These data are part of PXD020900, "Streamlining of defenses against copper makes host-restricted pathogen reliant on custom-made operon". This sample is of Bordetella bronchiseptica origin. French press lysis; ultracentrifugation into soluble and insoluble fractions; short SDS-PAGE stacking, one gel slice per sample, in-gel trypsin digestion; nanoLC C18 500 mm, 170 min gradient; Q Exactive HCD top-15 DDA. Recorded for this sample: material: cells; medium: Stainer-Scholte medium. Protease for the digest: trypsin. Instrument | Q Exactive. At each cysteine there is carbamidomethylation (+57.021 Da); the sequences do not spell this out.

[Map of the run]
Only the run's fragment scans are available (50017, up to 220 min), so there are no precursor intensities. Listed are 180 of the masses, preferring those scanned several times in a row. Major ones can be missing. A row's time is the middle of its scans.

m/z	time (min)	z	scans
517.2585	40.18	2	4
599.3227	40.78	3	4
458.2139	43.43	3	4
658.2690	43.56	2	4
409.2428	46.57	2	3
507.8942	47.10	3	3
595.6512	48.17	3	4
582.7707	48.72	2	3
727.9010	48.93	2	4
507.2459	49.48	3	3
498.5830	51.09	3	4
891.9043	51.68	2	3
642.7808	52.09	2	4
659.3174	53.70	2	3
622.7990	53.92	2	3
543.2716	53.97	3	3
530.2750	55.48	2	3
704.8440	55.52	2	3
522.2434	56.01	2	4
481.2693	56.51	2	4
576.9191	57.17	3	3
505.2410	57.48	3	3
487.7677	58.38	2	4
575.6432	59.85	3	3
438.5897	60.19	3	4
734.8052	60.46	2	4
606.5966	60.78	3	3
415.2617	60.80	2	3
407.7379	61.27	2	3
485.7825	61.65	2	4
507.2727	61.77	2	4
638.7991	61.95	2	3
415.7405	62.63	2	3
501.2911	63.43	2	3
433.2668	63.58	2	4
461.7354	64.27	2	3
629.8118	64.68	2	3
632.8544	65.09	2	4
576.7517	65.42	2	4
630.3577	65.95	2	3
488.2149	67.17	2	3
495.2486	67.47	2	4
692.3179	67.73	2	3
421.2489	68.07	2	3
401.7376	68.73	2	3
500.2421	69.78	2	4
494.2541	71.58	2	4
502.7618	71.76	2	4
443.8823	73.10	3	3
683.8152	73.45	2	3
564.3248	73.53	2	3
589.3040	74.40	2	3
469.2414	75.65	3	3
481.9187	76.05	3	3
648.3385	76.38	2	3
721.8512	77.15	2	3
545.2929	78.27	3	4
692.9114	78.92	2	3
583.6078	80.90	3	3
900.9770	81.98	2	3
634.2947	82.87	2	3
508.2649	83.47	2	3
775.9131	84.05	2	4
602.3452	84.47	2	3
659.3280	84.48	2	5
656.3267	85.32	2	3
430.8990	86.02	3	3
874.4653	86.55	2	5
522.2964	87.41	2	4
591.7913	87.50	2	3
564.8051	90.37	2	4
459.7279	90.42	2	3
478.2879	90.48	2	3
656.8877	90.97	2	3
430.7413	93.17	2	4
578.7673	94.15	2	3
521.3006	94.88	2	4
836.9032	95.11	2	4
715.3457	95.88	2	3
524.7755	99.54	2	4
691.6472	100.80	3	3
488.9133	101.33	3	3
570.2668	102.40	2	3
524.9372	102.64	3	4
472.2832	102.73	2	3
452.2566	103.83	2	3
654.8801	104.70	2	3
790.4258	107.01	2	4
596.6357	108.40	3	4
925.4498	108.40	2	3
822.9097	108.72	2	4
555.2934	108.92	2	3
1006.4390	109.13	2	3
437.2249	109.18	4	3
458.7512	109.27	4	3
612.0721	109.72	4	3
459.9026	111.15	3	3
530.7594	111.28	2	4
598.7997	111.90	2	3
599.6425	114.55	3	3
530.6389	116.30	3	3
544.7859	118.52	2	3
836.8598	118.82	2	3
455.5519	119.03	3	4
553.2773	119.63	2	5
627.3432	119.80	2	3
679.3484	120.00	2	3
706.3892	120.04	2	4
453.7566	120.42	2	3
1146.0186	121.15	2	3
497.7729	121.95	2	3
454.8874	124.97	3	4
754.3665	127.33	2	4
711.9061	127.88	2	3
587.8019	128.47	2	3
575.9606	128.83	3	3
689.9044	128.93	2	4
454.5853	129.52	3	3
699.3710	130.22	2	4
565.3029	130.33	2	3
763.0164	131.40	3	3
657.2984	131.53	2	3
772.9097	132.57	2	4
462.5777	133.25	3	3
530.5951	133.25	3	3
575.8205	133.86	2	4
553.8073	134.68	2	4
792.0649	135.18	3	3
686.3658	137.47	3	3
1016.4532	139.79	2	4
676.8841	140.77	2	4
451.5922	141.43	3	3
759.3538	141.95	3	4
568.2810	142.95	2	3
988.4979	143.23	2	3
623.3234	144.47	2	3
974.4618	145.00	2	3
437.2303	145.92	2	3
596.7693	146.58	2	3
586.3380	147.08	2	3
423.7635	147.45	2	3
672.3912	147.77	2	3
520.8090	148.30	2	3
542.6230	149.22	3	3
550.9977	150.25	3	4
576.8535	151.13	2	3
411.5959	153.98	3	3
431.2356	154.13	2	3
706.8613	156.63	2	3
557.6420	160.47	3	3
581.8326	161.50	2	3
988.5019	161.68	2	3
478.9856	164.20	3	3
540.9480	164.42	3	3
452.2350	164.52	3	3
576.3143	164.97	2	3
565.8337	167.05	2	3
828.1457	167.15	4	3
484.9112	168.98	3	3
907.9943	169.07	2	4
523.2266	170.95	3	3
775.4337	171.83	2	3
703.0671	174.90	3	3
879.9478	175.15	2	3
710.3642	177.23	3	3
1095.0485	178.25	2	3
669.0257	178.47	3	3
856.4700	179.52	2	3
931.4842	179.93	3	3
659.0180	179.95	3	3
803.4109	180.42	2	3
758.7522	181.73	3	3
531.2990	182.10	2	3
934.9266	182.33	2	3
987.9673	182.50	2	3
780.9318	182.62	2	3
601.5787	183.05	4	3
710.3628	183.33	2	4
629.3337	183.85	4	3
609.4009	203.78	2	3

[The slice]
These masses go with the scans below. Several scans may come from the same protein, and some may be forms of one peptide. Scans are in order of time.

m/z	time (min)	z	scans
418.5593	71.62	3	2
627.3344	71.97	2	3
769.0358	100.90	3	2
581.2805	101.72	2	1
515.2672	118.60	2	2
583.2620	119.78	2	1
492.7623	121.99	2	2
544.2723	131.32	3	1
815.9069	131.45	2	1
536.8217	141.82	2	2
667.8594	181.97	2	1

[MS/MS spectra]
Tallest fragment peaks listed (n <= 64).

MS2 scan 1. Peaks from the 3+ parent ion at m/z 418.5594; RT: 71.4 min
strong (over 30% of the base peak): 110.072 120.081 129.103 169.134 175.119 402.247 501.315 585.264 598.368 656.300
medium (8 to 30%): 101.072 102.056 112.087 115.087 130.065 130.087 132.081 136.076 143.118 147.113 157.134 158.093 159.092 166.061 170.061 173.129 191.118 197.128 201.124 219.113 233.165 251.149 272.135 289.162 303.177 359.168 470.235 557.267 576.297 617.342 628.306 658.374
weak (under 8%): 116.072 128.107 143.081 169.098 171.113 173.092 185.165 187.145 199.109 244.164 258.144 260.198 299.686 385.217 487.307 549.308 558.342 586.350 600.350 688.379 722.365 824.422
Rank 1: DSRPEAPVLNR - 99%
Source protein: Glutamine--tRNA ligase (glnS, Q7WGA6)
Peak identities:
102.056: immonium E
112.087: immonium R-NH3
158.093: y(1)-NH3
175.119: y(1)
272.135: y(2)-NH3
289.162: y(2)
299.686: y(5)++
359.168: b(3)
385.217: y(3)-NH3
402.247: y(3)
470.235: internal SRPE
501.315: y(4)
557.267: a(5)
585.264: b(5)
598.368: y(5)
628.306: a(6)
656.300: b(6)

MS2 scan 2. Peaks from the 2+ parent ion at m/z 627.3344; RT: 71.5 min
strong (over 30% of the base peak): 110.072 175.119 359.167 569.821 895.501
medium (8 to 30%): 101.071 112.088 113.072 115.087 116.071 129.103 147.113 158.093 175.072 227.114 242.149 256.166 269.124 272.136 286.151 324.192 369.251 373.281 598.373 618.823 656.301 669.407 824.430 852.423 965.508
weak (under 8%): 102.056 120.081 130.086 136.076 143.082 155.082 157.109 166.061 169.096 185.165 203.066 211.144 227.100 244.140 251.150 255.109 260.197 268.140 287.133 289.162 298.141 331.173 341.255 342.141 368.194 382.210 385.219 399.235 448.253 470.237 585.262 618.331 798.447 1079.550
Same neutral mass as scan 1, in a different charge state and at about the same time. Recurring here: that scan's b(3), b(5), b(6), y(1), y(2) and y(5).
Rank 1: DSRPEAPVLNR - 99%
Source protein: Glutamine--tRNA ligase (glnS, Q7WGA6)
Peak identities:
102.056: immonium E
112.088: immonium R-NH3
157.109: y(1)-H2O
158.093: y(1)-NH3
169.096: internal AP
175.072: a(2)
175.119: y(1)
203.066: b(2)
244.140: internal SR
272.136: y(2)-NH3
289.162: y(2)
298.141: internal PEA
331.173: a(3)
342.141: b(3)-NH3
359.167: b(3)
385.219: y(3)-NH3
448.253: y(8)++
470.237: internal SRPE
569.821: y(10)++
585.262: b(5)
598.373: y(5)
618.331: precursor-H2O++
618.823: precursor-NH3++
656.301: b(6)
669.407: y(6)
798.447: y(7)
824.430: a(8)
852.423: b(8)
895.501: y(8)
965.508: b(9)
1079.550: b(10)

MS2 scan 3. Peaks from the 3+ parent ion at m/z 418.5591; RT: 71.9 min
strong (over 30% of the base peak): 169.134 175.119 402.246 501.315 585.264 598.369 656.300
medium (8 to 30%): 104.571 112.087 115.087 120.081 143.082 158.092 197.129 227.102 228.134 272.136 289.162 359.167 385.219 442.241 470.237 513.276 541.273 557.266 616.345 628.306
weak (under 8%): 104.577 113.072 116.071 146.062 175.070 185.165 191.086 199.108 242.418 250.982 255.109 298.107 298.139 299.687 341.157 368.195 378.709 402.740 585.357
The same precursor as scan 1. The peaks in common include that scan's b(5), b(6), y(1), y(2), y(3), y(4), y(5) and y(5)++.
Rank 1: DSRPEAPVLNR - 99%
Source protein: Glutamine--tRNA ligase (glnS, Q7WGA6)
Peak identities:
112.087: immonium R-NH3
158.092: y(1)-NH3
169.134: internal PV-CO
175.070: a(2)
175.119: y(1)
197.129: internal PV
199.108: internal PE-CO
227.102: internal PE
228.134: internal LN
272.136: y(2)-NH3
289.162: y(2)
298.139: internal PEA
299.687: y(5)++
341.157: b(3)-H2O
359.167: b(3)
385.219: y(3)-NH3
402.246: y(3)
470.237: internal SRPE
501.315: y(4)
557.266: a(5)
585.264: b(5)
598.369: y(5)
628.306: a(6)
656.300: b(6)

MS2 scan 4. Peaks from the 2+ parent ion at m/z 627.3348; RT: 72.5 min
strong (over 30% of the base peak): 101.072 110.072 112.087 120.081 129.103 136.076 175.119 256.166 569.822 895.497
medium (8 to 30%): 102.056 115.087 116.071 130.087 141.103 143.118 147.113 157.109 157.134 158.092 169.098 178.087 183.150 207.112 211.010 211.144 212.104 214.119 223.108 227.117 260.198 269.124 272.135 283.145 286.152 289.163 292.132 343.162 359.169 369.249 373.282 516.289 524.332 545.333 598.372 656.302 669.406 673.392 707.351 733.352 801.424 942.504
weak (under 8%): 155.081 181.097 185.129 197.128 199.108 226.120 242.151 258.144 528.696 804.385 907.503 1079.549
The same neutral mass as scan 3, at another charge. The peaks in common include that scan's b(3), b(6), y(1), y(2) and y(5).
Rank 1: DSRPEAPVLNR - 99%
Source protein: Glutamine--tRNA ligase (glnS, Q7WGA6)
Peak identities:
102.056: immonium E
112.087: immonium R-NH3
157.109: y(1)-H2O
158.092: y(1)-NH3
175.119: y(1)
272.135: y(2)-NH3
289.163: y(2)
359.169: b(3)
569.822: y(10)++
598.372: y(5)
656.302: b(6)
669.406: y(6)
895.497: y(8)
1079.549: b(10)

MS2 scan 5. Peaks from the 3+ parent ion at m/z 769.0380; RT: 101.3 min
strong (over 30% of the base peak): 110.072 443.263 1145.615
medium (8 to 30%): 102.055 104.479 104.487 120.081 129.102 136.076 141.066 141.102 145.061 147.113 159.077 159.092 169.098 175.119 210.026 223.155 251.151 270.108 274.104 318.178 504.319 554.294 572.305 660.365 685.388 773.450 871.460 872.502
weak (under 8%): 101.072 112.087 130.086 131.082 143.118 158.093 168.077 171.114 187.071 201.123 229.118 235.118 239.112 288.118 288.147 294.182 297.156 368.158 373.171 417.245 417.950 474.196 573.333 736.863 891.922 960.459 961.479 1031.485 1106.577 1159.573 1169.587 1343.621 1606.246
Rank 1: not identified

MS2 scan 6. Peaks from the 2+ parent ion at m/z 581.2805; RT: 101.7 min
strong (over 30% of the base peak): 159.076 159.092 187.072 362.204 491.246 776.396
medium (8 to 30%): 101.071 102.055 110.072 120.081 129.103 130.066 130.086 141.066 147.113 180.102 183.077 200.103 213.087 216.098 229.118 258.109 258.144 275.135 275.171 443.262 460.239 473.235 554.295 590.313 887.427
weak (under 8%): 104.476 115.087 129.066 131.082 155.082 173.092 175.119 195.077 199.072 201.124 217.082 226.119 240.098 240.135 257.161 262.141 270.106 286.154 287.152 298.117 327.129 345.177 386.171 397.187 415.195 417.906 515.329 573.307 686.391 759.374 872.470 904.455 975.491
Rank 1: DAAQWVESQK - 99%
Source protein: Peptidase (BB2313, A0A0H3LSI3)
Peak identities:
101.071: immonium Q
102.055: immonium E
129.103: y(1)-H2O
130.086: y(1)-NH3
147.113: y(1)
159.076: a(2)
159.092: immonium W
187.072: b(2)
199.072: internal ES-H2O
200.103: internal AQ
201.124: internal VE-CO
216.098: internal SQ
217.082: internal ES
229.118: internal VE
240.098: b(3)-H2O
257.161: y(2)-H2O
258.109: b(3)
258.144: y(2)-NH3
275.171: y(2)
286.154: internal WV
287.152: y(5)-NH3++
345.177: y(3)-NH3
362.204: y(3)
386.171: b(4)
473.235: y(4)-H2O
491.246: y(4)
590.313: y(5)
759.374: y(6)-NH3
776.396: y(6)
887.427: y(7)-NH3
904.455: y(7)
975.491: y(8)

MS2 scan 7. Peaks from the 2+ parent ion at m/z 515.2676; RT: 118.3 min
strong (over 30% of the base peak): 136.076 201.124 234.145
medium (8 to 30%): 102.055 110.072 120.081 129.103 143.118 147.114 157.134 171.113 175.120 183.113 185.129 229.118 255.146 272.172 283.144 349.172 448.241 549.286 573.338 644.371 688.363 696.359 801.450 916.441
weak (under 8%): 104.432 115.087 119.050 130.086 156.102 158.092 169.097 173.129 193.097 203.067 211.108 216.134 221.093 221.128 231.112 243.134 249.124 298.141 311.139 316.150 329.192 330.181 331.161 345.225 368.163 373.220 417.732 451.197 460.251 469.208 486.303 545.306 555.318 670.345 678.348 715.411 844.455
Rank 1: LGYFTVDSK - 99%
Source protein: Glutamine--tRNA ligase (glnS, Q7WGA6)
Peak identities:
120.081: immonium F
129.103: y(1)-H2O
130.086: y(1)-NH3
136.076: immonium Y
143.118: a(2)
147.114: y(1)
171.113: b(2)
216.134: y(2)-H2O
234.145: y(2)
298.141: internal TVD-H2O
316.150: internal TVD
331.161: y(3)-H2O
349.172: y(3)
368.163: internal GYF
448.241: y(4)
469.208: internal GYFT
549.286: y(5)
678.348: y(6)-H2O
696.359: y(6)
916.441: y(8)
Probable second peptide in the scan: ALEAAIDAVR (2+, m/z 514.79): y(1) 175.120, b(2) 185.129, y(3) 345.225, y(4) 460.251, y(5) 573.338, y(6) 644.371, y(7) 715.411, y(8) 844.455

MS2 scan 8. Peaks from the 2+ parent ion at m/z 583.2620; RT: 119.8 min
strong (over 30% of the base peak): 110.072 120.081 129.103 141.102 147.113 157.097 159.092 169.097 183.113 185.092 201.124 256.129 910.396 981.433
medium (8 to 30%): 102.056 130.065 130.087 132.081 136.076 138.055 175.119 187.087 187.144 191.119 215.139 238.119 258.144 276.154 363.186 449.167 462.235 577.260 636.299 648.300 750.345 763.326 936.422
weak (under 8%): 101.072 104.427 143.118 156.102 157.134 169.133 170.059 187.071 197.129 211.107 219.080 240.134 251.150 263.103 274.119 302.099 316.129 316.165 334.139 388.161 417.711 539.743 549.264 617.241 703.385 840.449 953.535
Rank 1: SPAFDADWEK - 99%
Source protein: Peptidase (BB2313, A0A0H3LSI3)
Peak identities:
102.056: immonium E
120.081: immonium F
129.103: y(1)-H2O
130.087: y(1)-NH3
141.102: internal PA-CO
147.113: y(1)
157.097: a(2)
159.092: immonium W
169.097: internal PA
185.092: b(2)
187.071: internal DA
238.119: b(3)-H2O
256.129: b(3)
258.144: y(2)-H2O
263.103: internal FD
276.154: y(2)
302.099: internal DAD
316.129: internal WE
316.165: internal PAF
334.139: internal AFD
449.167: internal FDAD
462.235: y(3)
539.743: y(9)++
577.260: y(4)
648.300: y(5)
763.326: y(6)
910.396: y(7)
981.433: y(8)

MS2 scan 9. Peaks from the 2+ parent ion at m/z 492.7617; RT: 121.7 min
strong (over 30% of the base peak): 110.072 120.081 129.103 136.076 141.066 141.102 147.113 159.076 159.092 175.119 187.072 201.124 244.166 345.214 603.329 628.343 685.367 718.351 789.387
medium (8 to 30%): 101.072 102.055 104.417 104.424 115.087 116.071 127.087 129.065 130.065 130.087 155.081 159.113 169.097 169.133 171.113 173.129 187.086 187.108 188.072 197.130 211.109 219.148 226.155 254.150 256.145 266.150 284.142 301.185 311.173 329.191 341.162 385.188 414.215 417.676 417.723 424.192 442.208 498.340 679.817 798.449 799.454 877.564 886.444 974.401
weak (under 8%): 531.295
Rank 1: ADLGPWTPK - 99%
Source protein: Peptidase (BB2313, A0A0H3LSI3)
Peak identities:
129.103: y(1)-H2O
130.087: y(1)-NH3
147.113: y(1)
159.076: a(2)
159.092: immonium W
187.072: b(2)
226.155: y(2)-H2O
244.166: y(2)
266.150: y(4)++
341.162: internal GPW
345.214: y(3)
385.188: internal PWT
442.208: internal GPWT
531.295: y(4)
628.343: y(5)
685.367: y(6)
798.449: y(7)
Probable second peptide in the scan: VPADWLER (2+, m/z 493.26): y(1) 175.119, b(2) 197.130, y(4) 603.329, y(5) 718.351, y(6) 789.387, y(7) 886.444

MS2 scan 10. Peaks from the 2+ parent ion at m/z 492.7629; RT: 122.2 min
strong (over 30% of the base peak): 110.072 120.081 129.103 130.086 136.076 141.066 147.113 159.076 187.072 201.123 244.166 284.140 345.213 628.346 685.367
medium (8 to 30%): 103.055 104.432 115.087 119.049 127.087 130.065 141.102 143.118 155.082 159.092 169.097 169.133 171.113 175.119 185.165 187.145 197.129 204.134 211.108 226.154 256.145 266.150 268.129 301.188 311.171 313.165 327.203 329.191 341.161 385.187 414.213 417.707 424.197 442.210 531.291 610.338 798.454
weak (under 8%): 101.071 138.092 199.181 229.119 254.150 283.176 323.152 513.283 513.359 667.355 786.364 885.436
The same precursor as scan 9. Shared peaks include that scan's y(1), y(2), y(3), y(4), y(4)++, y(5), y(6) and y(7).
Rank 1: ADLGPWTPK - 99%
Source protein: Peptidase (BB2313, A0A0H3LSI3)
Peak identities:
129.103: y(1)-H2O
130.086: y(1)-NH3
147.113: y(1)
159.076: a(2)
159.092: immonium W
187.072: b(2)
226.154: y(2)-H2O
244.166: y(2)
266.150: y(4)++
327.203: y(3)-H2O
341.161: internal GPW
345.213: y(3)
385.187: internal PWT
442.210: internal GPWT
513.283: y(4)-H2O
531.291: y(4)
610.338: y(5)-H2O
628.346: y(5)
667.355: y(6)-H2O
685.367: y(6)
798.454: y(7)

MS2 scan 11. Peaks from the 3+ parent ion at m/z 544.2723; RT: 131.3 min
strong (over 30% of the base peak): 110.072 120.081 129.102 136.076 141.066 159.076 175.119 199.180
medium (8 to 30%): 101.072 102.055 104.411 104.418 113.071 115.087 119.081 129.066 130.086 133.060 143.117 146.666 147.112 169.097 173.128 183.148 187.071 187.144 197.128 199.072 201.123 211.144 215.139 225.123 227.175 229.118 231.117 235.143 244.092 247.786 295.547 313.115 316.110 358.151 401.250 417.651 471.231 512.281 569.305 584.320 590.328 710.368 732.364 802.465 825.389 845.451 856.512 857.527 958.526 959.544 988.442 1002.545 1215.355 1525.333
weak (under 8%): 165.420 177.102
Rank 1: ADNGDTVLLYGHLDK - 99%
Source protein: Peptidase (BB2313, A0A0H3LSI3)
Peak identities:
110.072: immonium H
129.102: y(1)-H2O
130.086: y(1)-NH3
136.076: immonium Y
147.112: y(1)
159.076: a(2)
187.071: b(2)
358.151: internal YGH
471.231: internal LYGH
512.281: y(4)
569.305: y(5)
732.364: y(6)
845.451: y(7)
958.526: y(8)

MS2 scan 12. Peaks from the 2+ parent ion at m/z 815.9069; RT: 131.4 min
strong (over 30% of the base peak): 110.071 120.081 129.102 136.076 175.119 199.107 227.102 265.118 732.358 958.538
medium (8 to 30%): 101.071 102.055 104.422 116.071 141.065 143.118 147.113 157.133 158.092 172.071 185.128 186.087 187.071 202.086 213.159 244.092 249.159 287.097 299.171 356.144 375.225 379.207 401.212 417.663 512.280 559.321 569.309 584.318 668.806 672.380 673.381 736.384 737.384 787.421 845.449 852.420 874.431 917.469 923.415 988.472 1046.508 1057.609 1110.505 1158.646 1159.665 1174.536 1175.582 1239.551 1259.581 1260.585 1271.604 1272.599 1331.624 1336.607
The same neutral mass as scan 11, at another charge and at about the same time. Recurring here: that scan's b(2), y(1), y(4), y(5), y(6), y(7) and y(8).
Rank 1: ADNGDTVLLYGHLDK - 99%
Source protein: Peptidase (BB2313, A0A0H3LSI3)
Peak identities:
110.071: immonium H
129.102: y(1)-H2O
136.076: immonium Y
147.113: y(1)
187.071: b(2)
287.097: internal DNG
375.225: y(3)
512.280: y(4)
569.309: y(5)
732.358: y(6)
845.449: y(7)
958.538: y(8)
1057.609: y(9)
1158.646: y(10)
1239.551: b(12)-NH3

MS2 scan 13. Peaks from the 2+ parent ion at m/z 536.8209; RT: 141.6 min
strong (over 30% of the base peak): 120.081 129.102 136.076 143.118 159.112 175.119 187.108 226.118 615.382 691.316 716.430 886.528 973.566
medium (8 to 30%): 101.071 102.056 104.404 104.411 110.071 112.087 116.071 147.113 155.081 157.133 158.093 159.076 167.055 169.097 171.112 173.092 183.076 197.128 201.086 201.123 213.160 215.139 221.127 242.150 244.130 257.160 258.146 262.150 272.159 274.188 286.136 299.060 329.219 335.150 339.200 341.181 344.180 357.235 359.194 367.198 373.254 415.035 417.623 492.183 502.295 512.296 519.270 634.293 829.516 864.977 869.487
Rank 1: VSGLTLEVVR - 99%
Source protein: Peptidase (BB2313, A0A0H3LSI3)
Peak identities:
102.056: immonium E
112.087: immonium R-NH3
143.118: internal GL-CO
158.093: y(1)-NH3
159.112: a(2)
169.097: b(2)-H2O
171.112: internal GL
175.119: y(1)
187.108: b(2)
197.128: internal LT-H2O
215.139: internal LT
226.118: b(3)-H2O
244.130: b(3)
257.160: y(2)-NH3
258.146: internal SGL
272.159: internal GLT
274.188: y(2)
339.200: b(4)-H2O
344.180: internal TLE
359.194: internal SGLT
373.254: y(3)
502.295: y(4)
615.382: y(5)
716.430: y(6)
829.516: y(7)
886.528: y(8)
973.566: y(9)

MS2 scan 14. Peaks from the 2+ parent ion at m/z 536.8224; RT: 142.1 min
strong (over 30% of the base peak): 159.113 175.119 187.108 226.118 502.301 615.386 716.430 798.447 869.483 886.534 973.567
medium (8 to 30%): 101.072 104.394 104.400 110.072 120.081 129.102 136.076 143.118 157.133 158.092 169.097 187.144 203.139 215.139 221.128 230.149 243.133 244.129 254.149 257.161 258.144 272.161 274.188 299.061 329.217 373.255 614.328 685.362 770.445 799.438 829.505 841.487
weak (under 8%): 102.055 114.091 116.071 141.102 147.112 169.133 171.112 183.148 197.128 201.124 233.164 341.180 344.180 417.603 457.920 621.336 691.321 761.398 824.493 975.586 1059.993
The same precursor as scan 13. Shared peaks include scan 13's y(1), y(2), y(3), y(4), y(5), y(6), y(8) and y(9).
Rank 1: VSGLTLEVVR - 99%
Source protein: Peptidase (BB2313, A0A0H3LSI3)
Peak identities:
102.055: immonium E
143.118: internal GL-CO
158.092: y(1)-NH3
159.113: a(2)
169.097: b(2)-H2O
171.112: internal GL
175.119: y(1)
187.108: b(2)
187.144: internal LT-CO
197.128: internal LT-H2O
215.139: internal LT
226.118: b(3)-H2O
243.133: internal LE
244.129: b(3)
254.149: internal GLT-H2O
257.161: y(2)-NH3
258.144: internal SGL
272.161: internal GLT
274.188: y(2)
344.180: internal TLE
373.255: y(3)
502.301: y(4)
615.386: y(5)
716.430: y(6)
886.534: y(8)
973.567: y(9)

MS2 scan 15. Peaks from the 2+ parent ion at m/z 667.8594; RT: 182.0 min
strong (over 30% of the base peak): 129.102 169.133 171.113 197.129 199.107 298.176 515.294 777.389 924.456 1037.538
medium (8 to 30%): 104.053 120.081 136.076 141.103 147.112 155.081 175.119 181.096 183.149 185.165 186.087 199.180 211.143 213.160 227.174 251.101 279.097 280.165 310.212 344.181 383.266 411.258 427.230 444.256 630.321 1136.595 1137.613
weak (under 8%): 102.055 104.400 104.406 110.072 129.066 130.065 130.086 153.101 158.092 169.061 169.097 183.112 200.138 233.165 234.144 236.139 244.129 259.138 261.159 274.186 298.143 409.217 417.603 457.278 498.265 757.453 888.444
Rank 1: TPVIFFDAPATR - 99%
Source protein: Peptidase (BB2313, A0A0H3LSI3)
Peak identities:
120.081: immonium F
141.103: internal AP-CO
158.092: y(1)-NH3
169.097: internal AP
169.133: internal PV-CO
171.113: a(2)
175.119: y(1)
181.096: b(2)-H2O
185.165: internal VI-CO
197.129: internal PV
199.107: b(2)
213.160: internal VI
233.165: internal IF-CO
259.138: y(2)-NH3
261.159: internal IF
280.165: b(3)-H2O
298.176: b(3)
310.212: internal PVI
383.266: a(4)
411.258: b(4)
427.230: y(4)-NH3
444.256: y(4)
457.278: internal PVIF
498.265: y(5)-NH3
515.294: y(5)
630.321: y(6)
777.389: y(7)
924.456: y(8)
1037.538: y(9)

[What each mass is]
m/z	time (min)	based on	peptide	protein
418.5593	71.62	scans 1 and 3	DSRPEAPVLNR	glnS
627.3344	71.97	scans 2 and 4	DSRPEAPVLNR	glnS
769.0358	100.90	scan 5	unlabelled	-
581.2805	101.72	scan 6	DAAQWVESQK	Peptidase (A0A0H3LSI3)
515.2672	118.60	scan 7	LGYFTVDSK	glnS
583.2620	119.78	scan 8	SPAFDADWEK	Peptidase (A0A0H3LSI3)
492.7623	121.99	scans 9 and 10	ADLGPWTPK	Peptidase (A0A0H3LSI3)
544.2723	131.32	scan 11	ADNGDTVLLYGHLDK	Peptidase (A0A0H3LSI3)
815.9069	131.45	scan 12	ADNGDTVLLYGHLDK	Peptidase (A0A0H3LSI3)
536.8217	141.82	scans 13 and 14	VSGLTLEVVR	Peptidase (A0A0H3LSI3)
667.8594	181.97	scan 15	TPVIFFDAPATR	Peptidase (A0A0H3LSI3)

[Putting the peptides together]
- Scans 1, 2, 3, 4 and 7: 2 peptides of Glutamine--tRNA ligase (glnS, Q7WGA6). These scans cover residues 557-576 of its 587 residues.
- Scans 6, 8, 9, 10, 11, 12, 13, 14 and 15: 6 peptides of Peptidase (BB2313, A0A0H3LSI3). These scans cover residues 45-54, 64-83, 88-114 and 123-131 of its 490 residues.